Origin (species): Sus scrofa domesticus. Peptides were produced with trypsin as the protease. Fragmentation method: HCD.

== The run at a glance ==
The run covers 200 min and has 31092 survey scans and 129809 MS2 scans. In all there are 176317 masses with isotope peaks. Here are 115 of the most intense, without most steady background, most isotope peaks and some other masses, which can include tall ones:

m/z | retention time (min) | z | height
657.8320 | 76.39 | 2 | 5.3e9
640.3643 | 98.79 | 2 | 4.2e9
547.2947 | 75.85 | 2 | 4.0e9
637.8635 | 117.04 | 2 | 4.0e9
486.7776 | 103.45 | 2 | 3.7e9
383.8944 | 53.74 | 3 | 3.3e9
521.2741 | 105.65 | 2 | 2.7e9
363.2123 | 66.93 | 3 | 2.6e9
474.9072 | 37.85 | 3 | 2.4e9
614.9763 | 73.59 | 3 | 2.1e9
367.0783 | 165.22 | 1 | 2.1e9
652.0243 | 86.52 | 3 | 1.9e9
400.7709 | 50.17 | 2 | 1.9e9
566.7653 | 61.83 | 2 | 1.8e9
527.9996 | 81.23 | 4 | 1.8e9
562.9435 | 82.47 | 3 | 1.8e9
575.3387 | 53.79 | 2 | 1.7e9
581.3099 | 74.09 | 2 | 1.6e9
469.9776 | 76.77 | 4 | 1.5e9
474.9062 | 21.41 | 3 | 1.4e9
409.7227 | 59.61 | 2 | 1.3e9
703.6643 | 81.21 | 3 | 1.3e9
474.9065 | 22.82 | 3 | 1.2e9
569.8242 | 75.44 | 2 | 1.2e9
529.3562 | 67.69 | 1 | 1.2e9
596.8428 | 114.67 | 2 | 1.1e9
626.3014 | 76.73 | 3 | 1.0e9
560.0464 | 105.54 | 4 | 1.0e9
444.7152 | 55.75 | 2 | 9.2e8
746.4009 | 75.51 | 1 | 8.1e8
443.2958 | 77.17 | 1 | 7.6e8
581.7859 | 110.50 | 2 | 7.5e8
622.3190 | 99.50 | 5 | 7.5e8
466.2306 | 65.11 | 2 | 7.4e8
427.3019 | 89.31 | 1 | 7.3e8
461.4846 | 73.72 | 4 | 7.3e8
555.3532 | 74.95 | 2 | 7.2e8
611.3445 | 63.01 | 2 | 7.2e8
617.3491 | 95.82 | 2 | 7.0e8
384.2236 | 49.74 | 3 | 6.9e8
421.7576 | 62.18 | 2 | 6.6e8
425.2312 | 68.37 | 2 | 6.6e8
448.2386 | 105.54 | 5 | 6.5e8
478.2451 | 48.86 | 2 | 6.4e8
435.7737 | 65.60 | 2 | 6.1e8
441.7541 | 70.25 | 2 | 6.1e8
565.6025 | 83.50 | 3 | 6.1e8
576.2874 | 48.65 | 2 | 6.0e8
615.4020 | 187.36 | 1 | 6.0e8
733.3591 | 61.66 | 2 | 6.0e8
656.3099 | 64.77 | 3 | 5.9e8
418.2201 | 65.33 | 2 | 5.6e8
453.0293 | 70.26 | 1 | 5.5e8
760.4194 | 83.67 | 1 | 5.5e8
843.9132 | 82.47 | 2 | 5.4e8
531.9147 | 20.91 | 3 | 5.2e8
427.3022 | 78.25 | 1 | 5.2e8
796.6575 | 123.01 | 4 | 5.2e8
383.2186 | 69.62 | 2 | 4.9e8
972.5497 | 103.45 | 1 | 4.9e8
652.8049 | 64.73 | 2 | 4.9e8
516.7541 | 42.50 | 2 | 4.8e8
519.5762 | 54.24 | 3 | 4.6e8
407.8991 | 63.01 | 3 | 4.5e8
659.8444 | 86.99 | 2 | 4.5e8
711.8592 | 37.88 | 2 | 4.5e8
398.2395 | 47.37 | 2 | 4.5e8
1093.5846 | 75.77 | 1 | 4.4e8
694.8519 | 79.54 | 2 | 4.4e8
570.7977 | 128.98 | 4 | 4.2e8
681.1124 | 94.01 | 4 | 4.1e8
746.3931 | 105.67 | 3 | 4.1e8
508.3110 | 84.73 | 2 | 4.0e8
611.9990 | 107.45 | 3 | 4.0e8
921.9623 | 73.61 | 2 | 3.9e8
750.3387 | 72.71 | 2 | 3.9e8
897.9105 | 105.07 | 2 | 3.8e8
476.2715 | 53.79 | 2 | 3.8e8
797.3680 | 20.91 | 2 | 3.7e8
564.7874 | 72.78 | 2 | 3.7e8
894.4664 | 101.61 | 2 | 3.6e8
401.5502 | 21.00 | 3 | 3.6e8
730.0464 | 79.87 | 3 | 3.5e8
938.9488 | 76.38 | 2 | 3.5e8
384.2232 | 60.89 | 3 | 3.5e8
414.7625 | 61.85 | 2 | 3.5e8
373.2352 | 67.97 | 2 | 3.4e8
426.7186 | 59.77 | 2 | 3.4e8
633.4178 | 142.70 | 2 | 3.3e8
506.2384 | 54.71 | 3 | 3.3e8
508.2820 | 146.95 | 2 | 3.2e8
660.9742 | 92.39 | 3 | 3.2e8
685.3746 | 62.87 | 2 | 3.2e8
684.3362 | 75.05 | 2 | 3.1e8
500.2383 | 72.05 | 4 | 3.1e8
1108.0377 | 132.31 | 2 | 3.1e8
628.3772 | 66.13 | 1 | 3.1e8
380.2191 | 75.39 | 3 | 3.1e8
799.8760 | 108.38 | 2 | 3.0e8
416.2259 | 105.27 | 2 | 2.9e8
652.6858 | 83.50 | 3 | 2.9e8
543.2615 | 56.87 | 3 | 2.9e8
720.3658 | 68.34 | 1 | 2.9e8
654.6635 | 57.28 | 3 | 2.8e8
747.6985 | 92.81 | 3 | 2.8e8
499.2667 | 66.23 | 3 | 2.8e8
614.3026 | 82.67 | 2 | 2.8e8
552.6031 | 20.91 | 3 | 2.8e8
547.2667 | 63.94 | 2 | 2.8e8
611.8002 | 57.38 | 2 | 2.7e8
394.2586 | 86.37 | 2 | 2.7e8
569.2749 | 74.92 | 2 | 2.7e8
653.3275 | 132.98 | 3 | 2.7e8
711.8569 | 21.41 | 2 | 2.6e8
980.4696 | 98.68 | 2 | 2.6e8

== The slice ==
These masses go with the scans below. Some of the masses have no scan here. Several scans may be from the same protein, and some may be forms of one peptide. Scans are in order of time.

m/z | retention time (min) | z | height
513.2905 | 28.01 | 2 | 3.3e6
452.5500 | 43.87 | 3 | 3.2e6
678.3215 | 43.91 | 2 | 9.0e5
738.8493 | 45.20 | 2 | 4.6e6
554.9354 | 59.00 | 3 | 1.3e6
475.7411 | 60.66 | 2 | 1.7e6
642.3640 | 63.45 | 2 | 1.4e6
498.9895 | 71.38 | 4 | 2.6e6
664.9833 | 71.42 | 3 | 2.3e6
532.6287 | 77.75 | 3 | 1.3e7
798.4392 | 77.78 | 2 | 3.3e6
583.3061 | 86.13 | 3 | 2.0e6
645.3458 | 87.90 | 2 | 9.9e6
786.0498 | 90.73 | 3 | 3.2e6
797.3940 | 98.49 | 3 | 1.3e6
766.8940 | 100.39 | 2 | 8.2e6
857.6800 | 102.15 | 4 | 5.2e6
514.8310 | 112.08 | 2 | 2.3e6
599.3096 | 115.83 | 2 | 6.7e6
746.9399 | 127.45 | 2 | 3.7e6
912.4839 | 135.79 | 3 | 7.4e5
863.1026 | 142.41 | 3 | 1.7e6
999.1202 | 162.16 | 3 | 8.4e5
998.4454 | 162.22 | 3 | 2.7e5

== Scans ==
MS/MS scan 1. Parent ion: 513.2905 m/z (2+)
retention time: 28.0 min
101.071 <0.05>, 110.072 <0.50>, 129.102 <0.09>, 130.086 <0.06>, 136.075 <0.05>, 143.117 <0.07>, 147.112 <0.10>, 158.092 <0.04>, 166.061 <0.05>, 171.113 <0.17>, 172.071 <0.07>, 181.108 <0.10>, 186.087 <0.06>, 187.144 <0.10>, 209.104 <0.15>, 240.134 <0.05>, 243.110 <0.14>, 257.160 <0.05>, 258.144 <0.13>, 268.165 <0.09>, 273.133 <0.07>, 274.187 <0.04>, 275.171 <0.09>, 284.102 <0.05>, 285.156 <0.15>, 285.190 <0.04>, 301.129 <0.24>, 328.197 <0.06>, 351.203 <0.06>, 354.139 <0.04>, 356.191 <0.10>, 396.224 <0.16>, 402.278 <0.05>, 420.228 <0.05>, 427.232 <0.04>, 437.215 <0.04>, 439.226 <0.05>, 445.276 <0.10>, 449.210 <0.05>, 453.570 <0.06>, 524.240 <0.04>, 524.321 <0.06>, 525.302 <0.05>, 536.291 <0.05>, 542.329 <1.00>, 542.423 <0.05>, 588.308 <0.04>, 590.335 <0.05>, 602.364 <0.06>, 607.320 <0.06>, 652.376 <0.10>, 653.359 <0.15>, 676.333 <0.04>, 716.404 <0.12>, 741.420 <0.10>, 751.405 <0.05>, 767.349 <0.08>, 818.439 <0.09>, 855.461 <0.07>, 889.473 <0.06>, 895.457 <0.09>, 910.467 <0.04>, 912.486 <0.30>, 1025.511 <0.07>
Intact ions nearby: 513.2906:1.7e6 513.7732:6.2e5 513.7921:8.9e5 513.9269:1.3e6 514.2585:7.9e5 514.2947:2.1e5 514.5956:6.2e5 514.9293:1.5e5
Possible peptides:
- IGNAQPGLQK - 99%
Source protein: Carbonic anhydrase (CA2, A0A8D0JUY7)
Assignments: imm. Q (101.07), y1-H2O (129.10), y1-NH3 (130.09), a2 (143.12), y1 (147.11), NA-CO internal (158.09), b2 (171.11), GN internal (172.07), NA internal (186.09), GNA internal (243.11), a3 (257.16), y2-NH3 (258.14), PGL internal (268.17), y2 (275.17), b3 (285.16), a4 (328.20), b4 (356.19), QPGL internal (396.22), y4 (445.28), y5-NH3 (525.30), y5 (542.33), y6-NH3 (653.36), y7 (741.42), b8 (751.41), y8 (855.46), y9-NH3 (895.46), y9 (912.49)
Further peaks fit a co-eluting peptide: HAEVVAC(cam)IK (2+), giving b2 (209.10), y3 (420.23), b4 (437.22), y5 (590.34), b6 (607.32), b7 (767.35), y7 (818.44), y8 (889.47)

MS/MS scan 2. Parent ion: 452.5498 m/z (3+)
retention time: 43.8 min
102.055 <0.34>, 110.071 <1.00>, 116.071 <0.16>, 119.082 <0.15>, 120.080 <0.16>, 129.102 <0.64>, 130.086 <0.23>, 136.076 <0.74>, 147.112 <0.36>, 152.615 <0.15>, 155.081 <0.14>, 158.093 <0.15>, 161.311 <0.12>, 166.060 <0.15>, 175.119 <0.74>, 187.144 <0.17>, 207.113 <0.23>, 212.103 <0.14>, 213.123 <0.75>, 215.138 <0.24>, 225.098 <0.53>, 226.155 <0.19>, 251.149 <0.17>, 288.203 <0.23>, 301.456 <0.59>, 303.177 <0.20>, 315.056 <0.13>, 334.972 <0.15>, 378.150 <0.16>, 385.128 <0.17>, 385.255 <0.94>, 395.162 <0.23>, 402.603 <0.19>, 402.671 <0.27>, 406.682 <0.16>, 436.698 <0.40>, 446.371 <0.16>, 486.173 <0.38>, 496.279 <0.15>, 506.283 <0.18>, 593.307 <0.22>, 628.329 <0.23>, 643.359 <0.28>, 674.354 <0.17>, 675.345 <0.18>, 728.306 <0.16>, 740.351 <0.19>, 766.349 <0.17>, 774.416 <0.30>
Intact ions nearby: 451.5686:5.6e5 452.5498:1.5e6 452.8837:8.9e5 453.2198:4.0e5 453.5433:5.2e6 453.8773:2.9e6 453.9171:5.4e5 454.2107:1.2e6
Possible peptides:
- SHC(cam)TLENEPLR - 99%
Source protein: C-type lectin domain family 14 member A (CLEC14A, F1SHL0)
Assignments: imm. E (102.06), imm. H (110.07), y1-NH3 (158.09), y1 (175.12), b2 (225.10), y2 (288.20), b3 (385.13), y3 (385.26), b4 (486.17), y4-H2O (496.28), y5 (628.33), b6 (728.31), y6-NH3 (740.35)

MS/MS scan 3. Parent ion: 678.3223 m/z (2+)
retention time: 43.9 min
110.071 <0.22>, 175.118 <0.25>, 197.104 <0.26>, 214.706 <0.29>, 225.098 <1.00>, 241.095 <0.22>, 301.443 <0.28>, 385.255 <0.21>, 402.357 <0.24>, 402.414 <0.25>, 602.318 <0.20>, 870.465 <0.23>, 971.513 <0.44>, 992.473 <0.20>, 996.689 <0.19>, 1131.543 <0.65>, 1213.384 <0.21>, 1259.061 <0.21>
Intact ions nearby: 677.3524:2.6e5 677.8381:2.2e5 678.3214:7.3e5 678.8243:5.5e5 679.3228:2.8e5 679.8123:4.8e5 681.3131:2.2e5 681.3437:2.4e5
Same neutral mass as scan 2, in a different charge state and at about the same time. The peaks in common include that scan's b2, y1 and y3.
Possible peptides:
- SHC(cam)TLENEPLR - 99%
Source protein: C-type lectin domain family 14 member A (CLEC14A, F1SHL0)
Assignments: imm. H (110.07), y1 (175.12), a2 (197.10), b2 (225.10), y3 (385.26), y7 (870.47), y8 (971.51), y9 (1131.54)

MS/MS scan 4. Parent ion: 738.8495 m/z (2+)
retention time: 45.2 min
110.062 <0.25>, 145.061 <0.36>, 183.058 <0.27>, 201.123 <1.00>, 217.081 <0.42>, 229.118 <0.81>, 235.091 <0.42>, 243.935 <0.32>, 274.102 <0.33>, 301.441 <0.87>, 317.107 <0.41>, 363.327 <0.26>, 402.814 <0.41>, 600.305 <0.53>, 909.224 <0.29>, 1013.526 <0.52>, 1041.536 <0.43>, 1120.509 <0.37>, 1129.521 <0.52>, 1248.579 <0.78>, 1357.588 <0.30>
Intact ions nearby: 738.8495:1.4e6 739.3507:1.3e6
Possible peptides:
- VEGASRPGSSLGSGDT - 90%
Source protein: C-type lectin domain family 14 member A (CLEC14A, F1SHL0)
Assignments: GS internal (145.06), a2 (201.12), y2-H2O (217.08), b2 (229.12), y2 (235.09), y3-H2O (274.10), GSGD internal (317.11), b6 (600.31), b11 (1041.54), y12 (1120.51), y14 (1248.58)

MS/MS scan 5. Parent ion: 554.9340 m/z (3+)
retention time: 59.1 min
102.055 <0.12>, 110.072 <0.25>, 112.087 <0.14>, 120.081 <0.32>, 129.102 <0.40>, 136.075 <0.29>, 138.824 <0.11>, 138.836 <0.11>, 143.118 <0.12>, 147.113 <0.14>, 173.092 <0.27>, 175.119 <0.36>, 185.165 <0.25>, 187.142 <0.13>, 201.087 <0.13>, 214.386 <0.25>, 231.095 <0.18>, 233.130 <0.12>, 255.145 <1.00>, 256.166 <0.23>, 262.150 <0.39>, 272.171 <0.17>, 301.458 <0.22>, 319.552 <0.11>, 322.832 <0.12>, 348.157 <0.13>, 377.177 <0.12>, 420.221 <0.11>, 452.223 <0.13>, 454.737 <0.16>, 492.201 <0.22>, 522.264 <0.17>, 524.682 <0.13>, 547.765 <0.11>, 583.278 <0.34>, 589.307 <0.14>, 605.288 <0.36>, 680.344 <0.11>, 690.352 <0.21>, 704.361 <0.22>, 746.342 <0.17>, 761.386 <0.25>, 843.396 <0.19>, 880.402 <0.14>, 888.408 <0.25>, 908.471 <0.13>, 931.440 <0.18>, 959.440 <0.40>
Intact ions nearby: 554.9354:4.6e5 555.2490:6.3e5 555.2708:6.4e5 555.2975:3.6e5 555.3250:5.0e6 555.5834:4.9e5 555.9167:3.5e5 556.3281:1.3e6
Possible peptides:
- TLRSDEEGAVLDDSR - 99%
Source protein: AH receptor-interacting protein (AIP, A0A8D0HWF2)
Assignments: imm. E (102.06), imm. R-NH3 (112.09), y1 (175.12), a2 (187.14), y2 (262.15), y3 (377.18), y4 (492.20), y5 (605.29), y6 (704.36), b8 (888.41), a9 (931.44), b9 (959.44)

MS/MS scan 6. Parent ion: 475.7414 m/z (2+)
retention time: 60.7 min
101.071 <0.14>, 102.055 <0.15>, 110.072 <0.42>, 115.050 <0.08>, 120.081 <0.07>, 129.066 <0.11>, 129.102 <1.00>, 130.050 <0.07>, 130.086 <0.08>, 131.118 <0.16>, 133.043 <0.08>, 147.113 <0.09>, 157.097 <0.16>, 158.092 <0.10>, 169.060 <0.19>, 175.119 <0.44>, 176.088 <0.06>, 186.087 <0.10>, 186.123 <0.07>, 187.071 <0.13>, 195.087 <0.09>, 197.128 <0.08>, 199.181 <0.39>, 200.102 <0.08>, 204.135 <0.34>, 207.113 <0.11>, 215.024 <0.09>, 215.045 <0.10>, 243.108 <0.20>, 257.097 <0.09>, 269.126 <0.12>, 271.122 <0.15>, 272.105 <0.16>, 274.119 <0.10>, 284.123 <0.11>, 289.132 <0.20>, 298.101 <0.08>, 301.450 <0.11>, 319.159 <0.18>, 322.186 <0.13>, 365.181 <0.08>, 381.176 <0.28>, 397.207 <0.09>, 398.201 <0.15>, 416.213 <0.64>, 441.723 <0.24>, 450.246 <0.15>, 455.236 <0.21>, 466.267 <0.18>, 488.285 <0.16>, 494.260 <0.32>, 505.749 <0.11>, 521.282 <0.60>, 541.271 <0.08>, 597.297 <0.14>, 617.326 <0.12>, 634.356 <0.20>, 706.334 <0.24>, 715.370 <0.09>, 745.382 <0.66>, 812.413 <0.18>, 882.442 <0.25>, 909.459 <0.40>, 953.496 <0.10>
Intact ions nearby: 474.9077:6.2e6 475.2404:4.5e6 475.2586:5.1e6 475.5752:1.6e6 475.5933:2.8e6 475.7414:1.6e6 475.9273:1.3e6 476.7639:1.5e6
Possible peptides:
- EGEIAQFR at M+1 - 99%
Source protein: AH receptor-interacting protein (AIP, A0A8D0HWF2)
Assignments: imm. Q (101.07), a1 (102.06), imm. F (120.08), y1-NH3 (158.09), b2-H2O (169.06), y1 (175.12), b2 (187.07), b3-H2O (298.10), y2 (322.19), y3 (450.25), y4 (521.28), y5 (634.36)

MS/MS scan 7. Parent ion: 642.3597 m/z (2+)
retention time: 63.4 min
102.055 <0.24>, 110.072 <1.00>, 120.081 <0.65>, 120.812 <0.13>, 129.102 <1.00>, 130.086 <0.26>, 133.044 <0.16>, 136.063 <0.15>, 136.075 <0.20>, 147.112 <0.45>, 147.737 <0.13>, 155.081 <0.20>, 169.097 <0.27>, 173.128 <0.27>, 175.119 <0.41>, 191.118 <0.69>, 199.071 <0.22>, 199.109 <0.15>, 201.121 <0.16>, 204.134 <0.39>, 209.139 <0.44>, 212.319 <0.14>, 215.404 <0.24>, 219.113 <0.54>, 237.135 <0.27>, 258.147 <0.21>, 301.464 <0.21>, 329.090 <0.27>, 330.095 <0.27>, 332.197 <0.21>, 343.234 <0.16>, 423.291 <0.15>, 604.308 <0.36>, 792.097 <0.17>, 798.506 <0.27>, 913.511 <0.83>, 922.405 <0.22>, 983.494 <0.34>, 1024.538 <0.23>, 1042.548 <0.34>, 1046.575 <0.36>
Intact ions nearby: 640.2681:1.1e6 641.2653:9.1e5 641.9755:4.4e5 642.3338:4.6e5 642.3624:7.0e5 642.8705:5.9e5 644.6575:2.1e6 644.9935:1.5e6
Possible peptides: no peptide assigned

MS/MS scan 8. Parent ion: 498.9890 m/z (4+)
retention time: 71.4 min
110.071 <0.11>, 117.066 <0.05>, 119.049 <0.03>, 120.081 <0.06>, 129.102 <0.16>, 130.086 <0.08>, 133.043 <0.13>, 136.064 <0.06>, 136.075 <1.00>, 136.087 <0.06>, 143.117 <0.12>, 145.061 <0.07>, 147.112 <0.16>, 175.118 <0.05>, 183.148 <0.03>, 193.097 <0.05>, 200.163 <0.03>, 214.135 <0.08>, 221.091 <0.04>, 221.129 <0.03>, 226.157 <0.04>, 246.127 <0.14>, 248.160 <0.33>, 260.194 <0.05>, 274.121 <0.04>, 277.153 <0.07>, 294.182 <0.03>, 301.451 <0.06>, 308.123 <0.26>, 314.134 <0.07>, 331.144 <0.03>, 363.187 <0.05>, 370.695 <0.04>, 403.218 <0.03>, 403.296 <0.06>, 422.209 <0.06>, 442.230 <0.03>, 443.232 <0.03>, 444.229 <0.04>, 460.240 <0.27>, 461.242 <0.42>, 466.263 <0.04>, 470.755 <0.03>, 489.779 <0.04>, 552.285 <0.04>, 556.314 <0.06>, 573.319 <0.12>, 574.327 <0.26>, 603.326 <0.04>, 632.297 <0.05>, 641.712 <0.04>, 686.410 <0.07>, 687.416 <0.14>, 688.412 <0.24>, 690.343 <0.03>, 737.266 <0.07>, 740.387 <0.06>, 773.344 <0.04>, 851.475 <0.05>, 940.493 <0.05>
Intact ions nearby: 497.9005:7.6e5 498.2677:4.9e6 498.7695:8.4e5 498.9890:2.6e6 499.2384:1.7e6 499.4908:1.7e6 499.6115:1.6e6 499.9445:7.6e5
Possible peptides:
- AVC(cam)LASGAC(cam)YSLHHATFK - 99%
Source protein: C-type lectin domain family 14 member A (CLEC14A, F1SHL0)
Assignments: imm. H (110.07), imm. F (120.08), y1-H2O (129.10), y1-NH3 (130.09), imm. C(cam) (133.04), imm. Y (136.08), a2 (143.12), y1 (147.11), y2-NH3 (277.15), y2 (294.18), b3 (331.14), y6^2+ (370.70), b4 (444.23), y4 (466.26), y8^2+ (470.76), y9^2+ (552.29), y5 (603.33), y10^2+ (632.30), y6 (740.39), y8 (940.49)

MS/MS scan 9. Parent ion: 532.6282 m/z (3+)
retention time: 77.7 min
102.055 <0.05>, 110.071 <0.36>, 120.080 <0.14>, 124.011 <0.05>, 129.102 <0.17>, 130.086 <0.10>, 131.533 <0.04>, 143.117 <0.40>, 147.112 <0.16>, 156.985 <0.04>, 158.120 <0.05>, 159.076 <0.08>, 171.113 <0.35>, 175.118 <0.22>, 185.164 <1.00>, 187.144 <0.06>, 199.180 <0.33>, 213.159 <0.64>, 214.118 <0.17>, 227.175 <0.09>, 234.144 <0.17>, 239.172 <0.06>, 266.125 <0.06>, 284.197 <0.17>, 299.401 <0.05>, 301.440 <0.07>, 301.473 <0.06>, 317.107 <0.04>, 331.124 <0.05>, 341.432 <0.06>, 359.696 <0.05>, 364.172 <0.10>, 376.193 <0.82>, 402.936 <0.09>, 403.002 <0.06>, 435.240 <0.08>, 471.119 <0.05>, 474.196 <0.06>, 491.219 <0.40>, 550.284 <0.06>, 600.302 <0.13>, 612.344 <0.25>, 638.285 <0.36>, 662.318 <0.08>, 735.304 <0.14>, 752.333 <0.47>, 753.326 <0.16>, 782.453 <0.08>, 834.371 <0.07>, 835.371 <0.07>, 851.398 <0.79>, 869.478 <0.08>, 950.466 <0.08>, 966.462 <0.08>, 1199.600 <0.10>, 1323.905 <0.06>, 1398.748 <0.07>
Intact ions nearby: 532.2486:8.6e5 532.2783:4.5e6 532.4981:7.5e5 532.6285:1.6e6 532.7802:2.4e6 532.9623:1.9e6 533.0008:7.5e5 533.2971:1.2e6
Possible peptides:
- AVLITGGDSGIGHALSK - 99%
Source protein: Hydroxysteroid 17-beta dehydrogenase 2 (A0A4X1SZX1)
Assignments: imm. H (110.07), y1-H2O (129.10), y1-NH3 (130.09), a2 (143.12), y1 (147.11), b2 (171.11), y2 (234.14), GHA internal (266.13), b3 (284.20), GGDS internal (317.11), TGGD internal (331.12), y9^2+ (435.24), y13^2+ (600.30), y6 (612.34), y8 (782.45), y9 (869.48), y13 (1199.60)

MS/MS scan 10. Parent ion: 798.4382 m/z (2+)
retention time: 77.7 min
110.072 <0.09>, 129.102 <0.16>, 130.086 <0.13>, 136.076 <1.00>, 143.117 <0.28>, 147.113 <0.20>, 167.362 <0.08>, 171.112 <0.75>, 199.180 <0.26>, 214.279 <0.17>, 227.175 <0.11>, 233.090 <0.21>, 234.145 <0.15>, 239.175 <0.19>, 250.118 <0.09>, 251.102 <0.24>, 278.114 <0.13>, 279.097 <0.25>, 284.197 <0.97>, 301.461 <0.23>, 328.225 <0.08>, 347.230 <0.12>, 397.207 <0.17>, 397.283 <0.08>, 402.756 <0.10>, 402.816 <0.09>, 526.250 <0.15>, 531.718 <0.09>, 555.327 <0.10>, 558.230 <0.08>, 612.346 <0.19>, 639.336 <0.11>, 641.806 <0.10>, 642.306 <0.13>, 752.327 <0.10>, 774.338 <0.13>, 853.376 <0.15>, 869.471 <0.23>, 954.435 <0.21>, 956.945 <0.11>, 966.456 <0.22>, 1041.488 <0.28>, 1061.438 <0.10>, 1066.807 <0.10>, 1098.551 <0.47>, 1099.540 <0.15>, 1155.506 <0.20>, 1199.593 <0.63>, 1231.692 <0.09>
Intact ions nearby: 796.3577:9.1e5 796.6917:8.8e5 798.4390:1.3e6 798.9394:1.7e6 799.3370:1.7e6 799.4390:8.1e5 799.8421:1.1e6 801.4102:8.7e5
The same neutral mass as scan 9, at another charge and at about the same time. Recurring here: that scan's b2, b3, y1, y2, y6, y9 and y13.
Possible peptides:
- AVLITGGDSGIGHALSK - 99%
Source protein: Hydroxysteroid 17-beta dehydrogenase 2 (A0A4X1SZX1)
Assignments: imm. H (110.07), y1-H2O (129.10), y1-NH3 (130.09), a2 (143.12), y1 (147.11), b2 (171.11), LI-CO internal (199.18), LI internal (227.18), y2 (234.15), b3 (284.20), LIT internal (328.23), y3 (347.23), b4 (397.28), y5 (555.33), y6 (612.35), y9 (869.47), y12 (1098.55), y13 (1199.59)
Further peaks fit a co-eluting peptide: YDYNSGEELESYK (2+), giving b2 (279.10), y3 (397.21), y4 (526.25), y5 (639.34), y8 (954.44)

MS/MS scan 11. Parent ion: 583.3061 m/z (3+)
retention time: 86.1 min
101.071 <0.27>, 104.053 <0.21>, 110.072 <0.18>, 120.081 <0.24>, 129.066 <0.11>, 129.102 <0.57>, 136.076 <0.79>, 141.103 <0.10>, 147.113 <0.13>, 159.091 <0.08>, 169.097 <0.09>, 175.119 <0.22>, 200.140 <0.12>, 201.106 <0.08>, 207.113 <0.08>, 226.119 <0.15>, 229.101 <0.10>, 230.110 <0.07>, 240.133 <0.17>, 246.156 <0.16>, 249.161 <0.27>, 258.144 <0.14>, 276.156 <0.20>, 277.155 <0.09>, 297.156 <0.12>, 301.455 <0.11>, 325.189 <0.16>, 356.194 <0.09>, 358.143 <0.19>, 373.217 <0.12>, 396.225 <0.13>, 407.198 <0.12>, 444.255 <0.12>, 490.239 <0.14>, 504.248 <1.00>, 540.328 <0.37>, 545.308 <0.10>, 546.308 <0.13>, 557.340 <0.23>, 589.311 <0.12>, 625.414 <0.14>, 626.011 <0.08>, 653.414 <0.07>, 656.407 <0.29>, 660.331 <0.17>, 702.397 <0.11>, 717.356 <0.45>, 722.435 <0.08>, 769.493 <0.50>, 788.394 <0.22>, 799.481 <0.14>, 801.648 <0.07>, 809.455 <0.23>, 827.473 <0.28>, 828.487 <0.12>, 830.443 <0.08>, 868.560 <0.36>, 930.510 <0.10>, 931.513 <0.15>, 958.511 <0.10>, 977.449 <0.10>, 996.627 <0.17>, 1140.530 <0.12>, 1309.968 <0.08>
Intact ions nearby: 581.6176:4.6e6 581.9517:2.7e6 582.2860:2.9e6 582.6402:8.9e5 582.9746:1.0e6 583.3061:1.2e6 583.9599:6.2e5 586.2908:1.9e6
Possible peptides:
- GRLVNISSMAGGVPMEK at M+2 - 99%
Source protein: Hydroxysteroid 17-beta dehydrogenase 2 (A0A4X1SZX1)
Assignments: imm. M (104.05), y1-H2O (129.10), y1 (147.11), y2-H2O (258.14), y2 (276.16), PME internal (358.14), y3 (407.20), y4 (504.25), b5 (540.33), a6 (625.41), b6 (653.41), y6 (660.33), y7 (717.36), b7-H2O (722.44), y8 (788.39), a8 (799.48), b8-H2O (809.46), b8 (827.47), b9 (958.51)

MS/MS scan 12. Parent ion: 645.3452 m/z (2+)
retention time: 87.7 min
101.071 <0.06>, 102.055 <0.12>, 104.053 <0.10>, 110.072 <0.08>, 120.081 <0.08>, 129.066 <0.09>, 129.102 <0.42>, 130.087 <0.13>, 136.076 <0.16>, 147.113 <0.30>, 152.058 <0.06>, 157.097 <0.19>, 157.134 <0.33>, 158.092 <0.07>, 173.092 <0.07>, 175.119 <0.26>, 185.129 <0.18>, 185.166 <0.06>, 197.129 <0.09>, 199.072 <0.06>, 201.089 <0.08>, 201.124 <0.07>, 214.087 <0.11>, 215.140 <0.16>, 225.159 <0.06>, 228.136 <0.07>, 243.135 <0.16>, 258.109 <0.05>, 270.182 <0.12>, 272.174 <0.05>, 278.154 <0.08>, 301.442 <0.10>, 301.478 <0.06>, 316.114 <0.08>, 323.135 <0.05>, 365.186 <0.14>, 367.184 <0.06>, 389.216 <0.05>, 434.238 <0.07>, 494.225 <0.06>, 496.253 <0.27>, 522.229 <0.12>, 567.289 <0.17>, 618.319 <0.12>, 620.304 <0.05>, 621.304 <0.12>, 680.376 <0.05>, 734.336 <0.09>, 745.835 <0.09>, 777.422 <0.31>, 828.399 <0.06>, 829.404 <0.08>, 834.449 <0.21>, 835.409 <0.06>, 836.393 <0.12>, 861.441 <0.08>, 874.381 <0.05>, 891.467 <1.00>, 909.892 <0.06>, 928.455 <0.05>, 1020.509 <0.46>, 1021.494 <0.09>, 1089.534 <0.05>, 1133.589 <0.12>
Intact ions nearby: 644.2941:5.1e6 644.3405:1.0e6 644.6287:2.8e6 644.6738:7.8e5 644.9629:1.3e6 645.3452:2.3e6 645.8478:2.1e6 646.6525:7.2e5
Possible peptides:
- GVLEGGPLAGTYR - 99%
Source protein: Carbonic anhydrase (CA2, A0A8D0JUY7)
Assignments: AG-CO internal (101.07), imm. E (102.06), AG internal (129.07), a2 (129.10), imm. Y (136.08), b2 (157.10), LA-CO internal (157.13), y1-NH3 (158.09), y1 (175.12), LA internal (185.13), LE-CO internal (215.14), LE internal (243.14), b3 (270.18), y7^2+ (389.22), y4 (496.25), y5 (567.29), y6 (680.38), y7 (777.42), y8 (834.45), y9 (891.47), y10 (1020.51), y11 (1133.59)

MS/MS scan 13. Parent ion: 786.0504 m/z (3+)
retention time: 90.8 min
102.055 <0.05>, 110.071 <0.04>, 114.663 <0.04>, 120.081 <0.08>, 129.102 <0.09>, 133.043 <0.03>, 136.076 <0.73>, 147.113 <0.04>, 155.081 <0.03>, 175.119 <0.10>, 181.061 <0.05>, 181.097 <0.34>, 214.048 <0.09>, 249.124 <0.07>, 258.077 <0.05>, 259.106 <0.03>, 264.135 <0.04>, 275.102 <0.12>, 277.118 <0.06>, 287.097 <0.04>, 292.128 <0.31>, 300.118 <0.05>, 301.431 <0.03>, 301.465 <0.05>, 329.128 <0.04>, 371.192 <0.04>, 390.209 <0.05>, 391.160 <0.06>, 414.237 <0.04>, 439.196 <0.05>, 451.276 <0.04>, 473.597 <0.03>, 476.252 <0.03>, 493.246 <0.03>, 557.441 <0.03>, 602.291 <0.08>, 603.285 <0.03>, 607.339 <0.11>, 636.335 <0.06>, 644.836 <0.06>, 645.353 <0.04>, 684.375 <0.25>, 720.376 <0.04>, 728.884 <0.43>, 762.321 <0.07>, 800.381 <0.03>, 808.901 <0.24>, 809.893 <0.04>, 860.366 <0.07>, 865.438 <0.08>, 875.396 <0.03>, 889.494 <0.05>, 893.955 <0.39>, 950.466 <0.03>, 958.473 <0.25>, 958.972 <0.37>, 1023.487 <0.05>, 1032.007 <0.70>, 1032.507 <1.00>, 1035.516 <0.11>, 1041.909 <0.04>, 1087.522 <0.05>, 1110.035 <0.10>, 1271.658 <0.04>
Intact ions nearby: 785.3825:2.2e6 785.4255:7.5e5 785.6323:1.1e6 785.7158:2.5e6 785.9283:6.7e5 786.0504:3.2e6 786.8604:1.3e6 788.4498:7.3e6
Possible peptides:
- YQFEGLC(cam)PAPRPGAASNLSYR at M+2 - 90%
Source protein: C-type lectin domain family 14 member A (CLEC14A, F1SHL0)
Assignments: imm. E (102.06), imm. F (120.08), imm. C(cam) (133.04), imm. Y (136.08), PG internal (155.08), y1 (175.12), FE-CO internal (249.12), FE-H2O internal (259.11), a2 (264.14), b2-NH3 (275.10), FE internal (277.12), b2 (292.13), C(cam)PA internal (329.13), b3 (439.20), y12^2+ (644.84), y14-NH3^2+ (720.38), y14^2+ (728.88), y15-NH3^2+ (800.38), y15^2+ (808.90), y16^2+ (865.44), y17^2+ (893.96), y18^2+ (958.47), y18^2+ isotope (958.97), y19-NH3^2+ (1023.49), y19^2+ (1032.01), y19^2+ isotope (1032.51), y10 (1035.52), y20-NH3^2+ (1087.52)

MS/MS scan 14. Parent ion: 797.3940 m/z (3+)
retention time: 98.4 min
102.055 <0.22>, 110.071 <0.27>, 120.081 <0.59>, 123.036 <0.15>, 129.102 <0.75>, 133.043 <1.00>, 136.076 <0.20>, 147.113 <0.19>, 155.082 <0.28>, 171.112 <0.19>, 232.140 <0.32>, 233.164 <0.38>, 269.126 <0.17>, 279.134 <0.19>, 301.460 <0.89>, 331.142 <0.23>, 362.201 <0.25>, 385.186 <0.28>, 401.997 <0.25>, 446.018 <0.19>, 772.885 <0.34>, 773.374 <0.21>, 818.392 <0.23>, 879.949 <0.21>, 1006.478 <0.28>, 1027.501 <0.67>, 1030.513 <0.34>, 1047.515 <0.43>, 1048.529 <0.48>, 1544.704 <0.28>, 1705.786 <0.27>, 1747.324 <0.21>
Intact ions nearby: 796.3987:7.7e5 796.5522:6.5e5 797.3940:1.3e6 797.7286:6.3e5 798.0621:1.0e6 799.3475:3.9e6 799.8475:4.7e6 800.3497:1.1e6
Possible peptides:
- LGC(cam)PGFTLPEYKPNPVEEGASK - 90%
Source protein: Glutamate--cysteine ligase (A0A480K1F4)
Assignments: imm. E (102.06), imm. F (120.08), y1-H2O (129.10), imm. C(cam) (133.04), imm. Y (136.08), y1 (147.11), b2 (171.11), b3 (331.14), y4 (362.20), y14^2+ (772.89), y16^2+ (879.95), b18-NH3^2+ (1006.48), y10 (1027.50), y19^2+ (1030.51)

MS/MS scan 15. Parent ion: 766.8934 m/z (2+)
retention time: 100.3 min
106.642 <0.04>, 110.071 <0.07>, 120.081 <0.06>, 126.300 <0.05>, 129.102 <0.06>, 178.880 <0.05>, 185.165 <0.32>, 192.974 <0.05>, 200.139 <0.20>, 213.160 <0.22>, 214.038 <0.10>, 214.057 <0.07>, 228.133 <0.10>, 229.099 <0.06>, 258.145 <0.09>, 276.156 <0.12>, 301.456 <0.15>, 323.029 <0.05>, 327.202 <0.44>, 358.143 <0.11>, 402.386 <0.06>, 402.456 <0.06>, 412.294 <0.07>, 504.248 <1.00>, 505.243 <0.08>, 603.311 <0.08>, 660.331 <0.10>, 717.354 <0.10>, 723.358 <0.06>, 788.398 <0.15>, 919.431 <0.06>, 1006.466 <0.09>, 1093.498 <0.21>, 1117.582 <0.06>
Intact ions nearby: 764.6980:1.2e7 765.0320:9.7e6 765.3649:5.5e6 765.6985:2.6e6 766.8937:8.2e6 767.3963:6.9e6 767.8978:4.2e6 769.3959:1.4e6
Possible peptides:
- LVNISSMAGGVPMEK - 99%
Source protein: Hydroxysteroid 17-beta dehydrogenase 2 (A0A4X1SZX1)
Assignments: y1-H2O (129.10), a2 (185.17), NI-CO internal (200.14), b2 (213.16), NI internal (228.13), PM internal (229.10), y2-H2O (258.15), y2 (276.16), b3 (327.20), PME internal (358.14), y4 (504.25), y5 (603.31), y6 (660.33), y7 (717.35), y8 (788.40), y9 (919.43), y10 (1006.47), y11 (1093.50)

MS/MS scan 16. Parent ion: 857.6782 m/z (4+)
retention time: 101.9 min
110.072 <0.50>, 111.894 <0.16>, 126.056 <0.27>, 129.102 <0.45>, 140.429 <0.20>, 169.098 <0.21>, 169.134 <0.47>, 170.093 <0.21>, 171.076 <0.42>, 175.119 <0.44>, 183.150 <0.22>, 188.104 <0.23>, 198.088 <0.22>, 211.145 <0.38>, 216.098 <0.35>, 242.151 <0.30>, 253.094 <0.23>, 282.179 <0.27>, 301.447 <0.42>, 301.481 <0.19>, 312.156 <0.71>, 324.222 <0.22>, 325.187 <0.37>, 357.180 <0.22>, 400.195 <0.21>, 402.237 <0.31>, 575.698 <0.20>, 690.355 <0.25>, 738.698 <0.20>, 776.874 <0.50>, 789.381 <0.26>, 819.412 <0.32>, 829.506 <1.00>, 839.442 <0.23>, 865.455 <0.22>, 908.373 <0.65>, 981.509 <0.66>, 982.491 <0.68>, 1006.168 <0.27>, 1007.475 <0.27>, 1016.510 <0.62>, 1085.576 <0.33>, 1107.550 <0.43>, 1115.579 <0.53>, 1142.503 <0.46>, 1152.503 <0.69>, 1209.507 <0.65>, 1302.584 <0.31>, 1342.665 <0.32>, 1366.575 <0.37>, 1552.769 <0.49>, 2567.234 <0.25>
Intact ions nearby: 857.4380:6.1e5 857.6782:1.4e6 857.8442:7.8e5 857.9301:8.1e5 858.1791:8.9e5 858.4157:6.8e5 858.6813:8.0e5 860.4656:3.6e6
Possible peptides:
- QSPVDINTSTAVHDPALKPLSLC(cam)YEQATSQR at M+1 - 55%
- QSPVDIN(deam)TSTAVHDPALKPLSLC(cam)YEQATSQR - 5%
The 1 Da shift has two readings: isotope or deamidation.
Source protein: Carbonic anhydrase (CA2, A0A8D0JUY7), if the peptide is right
Assignments (best match): imm. H (110.07), y1 (175.12), a2 (188.10), b2-H2O (198.09), b2 (216.10), PVD internal (312.16), y6 (690.36), y19^3+ (738.70), y13^2+ (776.87), y17^2+ (981.51), y19^2+ (1107.55), y9 (1142.50), y13 (1552.77)

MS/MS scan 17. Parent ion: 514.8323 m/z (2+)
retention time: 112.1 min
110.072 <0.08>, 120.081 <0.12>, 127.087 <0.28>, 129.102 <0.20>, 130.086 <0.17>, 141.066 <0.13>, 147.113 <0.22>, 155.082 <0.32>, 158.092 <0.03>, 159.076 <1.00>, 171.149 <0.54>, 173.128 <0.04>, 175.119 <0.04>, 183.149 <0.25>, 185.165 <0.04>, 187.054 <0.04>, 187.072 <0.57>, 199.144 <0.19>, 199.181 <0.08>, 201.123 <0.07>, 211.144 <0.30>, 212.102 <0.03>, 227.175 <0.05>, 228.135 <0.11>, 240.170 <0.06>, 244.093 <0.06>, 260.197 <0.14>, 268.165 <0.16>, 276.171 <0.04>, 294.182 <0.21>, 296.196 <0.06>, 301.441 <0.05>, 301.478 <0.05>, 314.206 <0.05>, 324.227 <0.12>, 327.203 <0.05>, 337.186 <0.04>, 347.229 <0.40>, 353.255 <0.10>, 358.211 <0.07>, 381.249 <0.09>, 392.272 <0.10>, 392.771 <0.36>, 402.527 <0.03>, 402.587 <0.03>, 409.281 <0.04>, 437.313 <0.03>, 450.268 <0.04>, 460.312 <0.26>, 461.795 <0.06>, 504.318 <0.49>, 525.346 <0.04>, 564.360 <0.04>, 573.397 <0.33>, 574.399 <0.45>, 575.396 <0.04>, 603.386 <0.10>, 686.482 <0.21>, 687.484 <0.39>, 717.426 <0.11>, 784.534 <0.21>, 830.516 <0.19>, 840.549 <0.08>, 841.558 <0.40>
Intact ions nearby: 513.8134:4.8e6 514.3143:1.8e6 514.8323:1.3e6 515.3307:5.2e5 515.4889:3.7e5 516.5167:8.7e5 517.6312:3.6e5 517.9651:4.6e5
Possible peptides:
- VVINVPIFK - 90%
Source protein: Glutamate--cysteine ligase (A0A480K1F4)
Assignments: imm. F (120.08), y1-H2O (129.10), y1-NH3 (130.09), y1 (147.11), a2 (171.15), b2 (199.14), y2-H2O (276.17), y2 (294.18), VIN internal (327.20), PIF internal (358.21), y4 (504.32), b5 (525.35), y5 (603.39), y6 (717.43), y7 (830.52)
Further peaks fit a co-eluting peptide: DAGPLLISLK (2+), giving b2 (187.07), b3 (244.09), y2 (260.20), y3 (347.23), y4 (460.31), y5 (573.40), y6 (686.48)

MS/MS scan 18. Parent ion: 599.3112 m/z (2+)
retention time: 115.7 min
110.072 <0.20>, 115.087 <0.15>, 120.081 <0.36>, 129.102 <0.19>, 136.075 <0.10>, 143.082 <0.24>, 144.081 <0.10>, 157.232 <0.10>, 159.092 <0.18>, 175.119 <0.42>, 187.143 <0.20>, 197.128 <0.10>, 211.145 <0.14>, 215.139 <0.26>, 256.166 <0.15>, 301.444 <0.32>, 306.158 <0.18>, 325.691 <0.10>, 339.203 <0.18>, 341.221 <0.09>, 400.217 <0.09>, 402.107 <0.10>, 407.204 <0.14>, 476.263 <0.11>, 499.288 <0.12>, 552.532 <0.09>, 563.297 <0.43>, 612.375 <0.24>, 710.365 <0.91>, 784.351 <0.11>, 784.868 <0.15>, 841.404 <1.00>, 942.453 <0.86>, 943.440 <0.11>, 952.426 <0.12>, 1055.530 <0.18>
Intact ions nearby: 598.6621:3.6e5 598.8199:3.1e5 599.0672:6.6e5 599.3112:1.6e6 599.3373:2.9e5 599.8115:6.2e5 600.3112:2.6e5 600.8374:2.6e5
Possible peptides:
- AALTMFSAVMR - 99%
Source protein: Hydroxysteroid 17-beta dehydrogenase 2 (A0A4X1SZX1)
Assignments: a2 (115.09), imm. F (120.08), b2 (143.08), y1 (175.12), LT-CO internal (187.14), LT-H2O internal (197.13), LT internal (215.14), b3 (256.17), y2 (306.16), b4-H2O (339.20), y4 (476.26), y5 (563.30), y6 (710.37), y7 (841.40), y8 (942.45), y9 (1055.53)

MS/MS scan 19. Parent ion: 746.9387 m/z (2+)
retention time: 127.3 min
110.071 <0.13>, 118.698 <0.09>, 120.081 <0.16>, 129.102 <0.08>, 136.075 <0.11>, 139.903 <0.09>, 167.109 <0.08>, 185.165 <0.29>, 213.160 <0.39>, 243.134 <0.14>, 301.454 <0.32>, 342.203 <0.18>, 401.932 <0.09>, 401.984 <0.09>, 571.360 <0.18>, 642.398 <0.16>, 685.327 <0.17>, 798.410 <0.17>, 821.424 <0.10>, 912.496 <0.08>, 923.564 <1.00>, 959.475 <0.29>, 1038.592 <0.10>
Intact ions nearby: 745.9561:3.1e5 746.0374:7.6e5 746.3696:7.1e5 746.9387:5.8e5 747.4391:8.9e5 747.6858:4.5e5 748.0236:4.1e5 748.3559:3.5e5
Possible peptides:
- VLELDPALAPIVSR - 90%
Source protein: AH receptor-interacting protein (AIP, A0A8D0HWF2)
Assignments: a2 (185.17), b2 (213.16), LE internal (243.13), b3 (342.20), y5 (571.36), y6 (642.40), y9 (923.56), y10 (1038.59)

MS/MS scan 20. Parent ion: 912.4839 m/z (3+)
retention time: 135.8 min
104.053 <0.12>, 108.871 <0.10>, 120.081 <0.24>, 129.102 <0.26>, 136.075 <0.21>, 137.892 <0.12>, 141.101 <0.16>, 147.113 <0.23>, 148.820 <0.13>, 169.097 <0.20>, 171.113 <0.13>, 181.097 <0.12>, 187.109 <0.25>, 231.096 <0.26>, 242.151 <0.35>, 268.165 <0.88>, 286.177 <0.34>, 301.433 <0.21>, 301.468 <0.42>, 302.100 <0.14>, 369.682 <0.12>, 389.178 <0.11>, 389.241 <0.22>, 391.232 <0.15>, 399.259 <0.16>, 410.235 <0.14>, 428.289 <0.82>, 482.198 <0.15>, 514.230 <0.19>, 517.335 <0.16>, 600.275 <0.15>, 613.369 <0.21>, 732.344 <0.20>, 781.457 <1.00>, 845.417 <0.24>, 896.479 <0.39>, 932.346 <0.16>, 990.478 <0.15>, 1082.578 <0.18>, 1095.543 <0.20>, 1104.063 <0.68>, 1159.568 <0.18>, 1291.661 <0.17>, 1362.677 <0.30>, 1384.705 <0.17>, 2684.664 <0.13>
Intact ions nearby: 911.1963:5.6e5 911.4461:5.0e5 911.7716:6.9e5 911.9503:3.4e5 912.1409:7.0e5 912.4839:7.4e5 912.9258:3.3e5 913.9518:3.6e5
Possible peptides:
- VSVIQPGSFQTNIAGTSDLWDKLEK at M+2 - 90%
Source protein: Hydroxysteroid 17-beta dehydrogenase 2 (A0A4X1SZX1)
Assignments: imm. F (120.08), y1-H2O (129.10), y1 (147.11), b2-H2O (169.10), b2 (187.11), IAG internal (242.15), b3-H2O (268.17), b3 (286.18), y3 (389.24), b4 (399.26), y4 (517.34), y20-NH3^2+ (1095.54), y20^2+ (1104.06), y21-NH3^2+ (1159.57), y11 (1291.66), y12 (1362.68)

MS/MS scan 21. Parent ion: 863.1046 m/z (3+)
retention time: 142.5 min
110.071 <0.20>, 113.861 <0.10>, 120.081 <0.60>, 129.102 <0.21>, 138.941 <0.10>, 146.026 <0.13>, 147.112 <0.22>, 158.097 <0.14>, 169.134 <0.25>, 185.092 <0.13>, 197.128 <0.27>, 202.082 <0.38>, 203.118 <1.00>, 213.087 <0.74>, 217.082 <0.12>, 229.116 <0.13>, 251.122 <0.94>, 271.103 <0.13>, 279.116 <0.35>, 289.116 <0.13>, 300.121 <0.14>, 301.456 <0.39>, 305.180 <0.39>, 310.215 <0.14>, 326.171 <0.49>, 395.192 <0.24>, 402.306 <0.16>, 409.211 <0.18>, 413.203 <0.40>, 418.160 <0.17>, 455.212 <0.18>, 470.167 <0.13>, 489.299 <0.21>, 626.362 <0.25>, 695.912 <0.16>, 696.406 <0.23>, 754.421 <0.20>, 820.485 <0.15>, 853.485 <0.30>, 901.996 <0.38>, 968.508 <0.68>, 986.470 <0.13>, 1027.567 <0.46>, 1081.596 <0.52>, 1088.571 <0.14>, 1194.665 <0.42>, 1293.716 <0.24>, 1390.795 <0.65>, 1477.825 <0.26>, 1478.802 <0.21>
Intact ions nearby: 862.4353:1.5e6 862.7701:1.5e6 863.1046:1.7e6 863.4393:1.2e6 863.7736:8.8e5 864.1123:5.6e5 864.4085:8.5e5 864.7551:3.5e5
Possible peptides:
- FMSNSSEP(ox)DVSPVLLDVQHAISAK - 85%
Source protein: Hydroxysteroid 17-beta dehydrogenase 2 (A0A4X1SZX1)
Assignments: imm. H (110.07), imm. F (120.08), y1-H2O (129.10), y1 (147.11), PV-CO internal (169.13), SP internal (185.09), PV internal (197.13), SN internal (202.08), SE internal (217.08), LD internal (229.12), a2 (251.12), SNS-H2O internal (271.10), b2 (279.12), SNS internal (289.12), y3 (305.18), y5 (489.30), y6 (626.36), y13^2+ (695.91), y7 (754.42), y8 (853.49), y9 (968.51), y10 (1081.60), y11 (1194.67), y13 (1390.80), y14 (1477.83)

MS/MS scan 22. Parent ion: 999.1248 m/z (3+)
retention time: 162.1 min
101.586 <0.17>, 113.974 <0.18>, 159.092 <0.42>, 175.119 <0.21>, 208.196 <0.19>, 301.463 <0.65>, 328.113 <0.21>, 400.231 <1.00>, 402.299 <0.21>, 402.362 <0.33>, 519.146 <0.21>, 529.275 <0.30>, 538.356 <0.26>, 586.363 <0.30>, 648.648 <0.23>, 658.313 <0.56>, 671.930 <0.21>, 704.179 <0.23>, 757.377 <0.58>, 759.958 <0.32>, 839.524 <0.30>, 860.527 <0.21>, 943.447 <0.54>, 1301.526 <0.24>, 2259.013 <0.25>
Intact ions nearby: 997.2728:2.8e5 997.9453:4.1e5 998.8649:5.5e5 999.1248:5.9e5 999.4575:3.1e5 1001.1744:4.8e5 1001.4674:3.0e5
Possible peptides:
- GFSWLSPDDVGESESDTLQWVEEPQR at M+2 - 60%
Source protein: C-type lectin domain family 14 member A (CLEC14A, F1SHL0), if the peptide is right
Assignments: imm. W (159.09), y1 (175.12), PDD internal (328.11), y3 (400.23), y4 (529.28), y5 (658.31), y6 (757.38), y7 (943.45)

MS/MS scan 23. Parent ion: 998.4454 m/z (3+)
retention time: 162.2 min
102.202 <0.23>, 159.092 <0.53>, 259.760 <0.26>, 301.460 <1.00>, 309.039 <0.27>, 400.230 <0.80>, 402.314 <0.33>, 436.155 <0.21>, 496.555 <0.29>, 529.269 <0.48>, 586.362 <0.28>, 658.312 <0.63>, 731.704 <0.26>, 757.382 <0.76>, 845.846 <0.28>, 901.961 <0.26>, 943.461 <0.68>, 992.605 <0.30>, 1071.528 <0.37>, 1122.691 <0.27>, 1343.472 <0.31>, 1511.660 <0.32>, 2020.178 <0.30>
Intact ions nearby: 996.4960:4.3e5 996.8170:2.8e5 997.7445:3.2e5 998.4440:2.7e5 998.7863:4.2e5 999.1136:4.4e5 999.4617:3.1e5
Possible peptides:
- GFSWLSPDDVGESESDTLQWVEEPQR - 60%
Source protein: C-type lectin domain family 14 member A (CLEC14A, F1SHL0), if the peptide is right
Assignments: imm. W (159.09), y3 (400.23), y4 (529.27), y5 (658.31), y6 (757.38), y7 (943.46), y8 (1071.53)

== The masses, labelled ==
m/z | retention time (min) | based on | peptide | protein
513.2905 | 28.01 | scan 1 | IGNAQPGLQK | CA2
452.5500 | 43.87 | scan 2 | SHC(cam)TLENEPLR | CLEC14A
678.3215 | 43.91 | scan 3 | SHC(cam)TLENEPLR | CLEC14A
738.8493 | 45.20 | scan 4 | VEGASRPGSSLGSGDT | CLEC14A
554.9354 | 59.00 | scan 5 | TLRSDEEGAVLDDSR | AIP
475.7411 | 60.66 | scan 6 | EGEIAQFR at M+1 | AIP
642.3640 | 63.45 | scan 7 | no label | -
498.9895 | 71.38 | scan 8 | AVC(cam)LASGAC(cam)YSLHHATFK | CLEC14A
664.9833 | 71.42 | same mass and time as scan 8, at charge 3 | AVC(cam)LASGAC(cam)YSLHHATFK | CLEC14A
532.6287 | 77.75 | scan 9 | AVLITGGDSGIGHALSK | Hydroxysteroid 17-beta dehydrogenase 2 (A0A4X1SZX1)
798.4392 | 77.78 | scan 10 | AVLITGGDSGIGHALSK | Hydroxysteroid 17-beta dehydrogenase 2 (A0A4X1SZX1)
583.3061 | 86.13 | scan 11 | GRLVNISSMAGGVPMEK at M+2 | Hydroxysteroid 17-beta dehydrogenase 2 (A0A4X1SZX1)
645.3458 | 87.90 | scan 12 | GVLEGGPLAGTYR | CA2
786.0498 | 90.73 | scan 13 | YQFEGLC(cam)PAPRPGAASNLSYR at M+2 | CLEC14A
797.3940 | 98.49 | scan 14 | LGC(cam)PGFTLPEYKPNPVEEGASK | Glutamate--cysteine ligase (A0A480K1F4)
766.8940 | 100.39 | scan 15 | LVNISSMAGGVPMEK | Hydroxysteroid 17-beta dehydrogenase 2 (A0A4X1SZX1)
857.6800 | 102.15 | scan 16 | QSPVDINTSTAVHDPALKPLSLC(cam)YEQATSQR at M+1 (uncertain) | CA2, if the peptide is right
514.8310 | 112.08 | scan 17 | VVINVPIFK | Glutamate--cysteine ligase (A0A480K1F4)
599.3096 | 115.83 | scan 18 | AALTMFSAVMR | Hydroxysteroid 17-beta dehydrogenase 2 (A0A4X1SZX1)
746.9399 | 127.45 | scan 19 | VLELDPALAPIVSR | AIP
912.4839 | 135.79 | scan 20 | VSVIQPGSFQTNIAGTSDLWDKLEK at M+2 | Hydroxysteroid 17-beta dehydrogenase 2 (A0A4X1SZX1)
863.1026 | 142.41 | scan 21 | FMSNSSEP(ox)DVSPVLLDVQHAISAK | Hydroxysteroid 17-beta dehydrogenase 2 (A0A4X1SZX1)
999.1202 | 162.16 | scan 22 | GFSWLSPDDVGESESDTLQWVEEPQR at M+2 (uncertain) | CLEC14A, if the peptide is right
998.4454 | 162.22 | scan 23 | GFSWLSPDDVGESESDTLQWVEEPQR (uncertain) | CLEC14A, if the peptide is right

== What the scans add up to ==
- Scans 1 and 12: 2 peptides of Carbonic anhydrase (CA2, A0A8D0JUY7). These scans cover residues 122-134 and 194-203 of its 305 residues. Scan 16 may belong here too.
- Scans 2, 3, 4, 8 and 13: 4 peptides of C-type lectin domain family 14 member A (CLEC14A, F1SHL0). These scans cover residues 29-46, 101-111, 174-194 and 478-493 of its 493 residues. Scans 22 and 23 may belong here too.
- Scans 5, 6 and 19: 3 peptides of AH receptor-interacting protein (AIP, A0A8D0HWF2). These scans cover residues 40-54, 82-89 and 291-304 of its 330 residues.
- Scans 9, 10, 11, 15, 18, 20 and 21: 6 peptides of Hydroxysteroid 17-beta dehydrogenase 2 (A0A4X1SZX1). These scans cover residues 85-101, 213-229, 238-248, 258-282 and 310-333 of its 388 residues.
- Scans 14 and 17: 2 peptides of Glutamate--cysteine ligase (A0A480K1F4). These scans cover residues 150-171 and 201-209 of its 641 residues.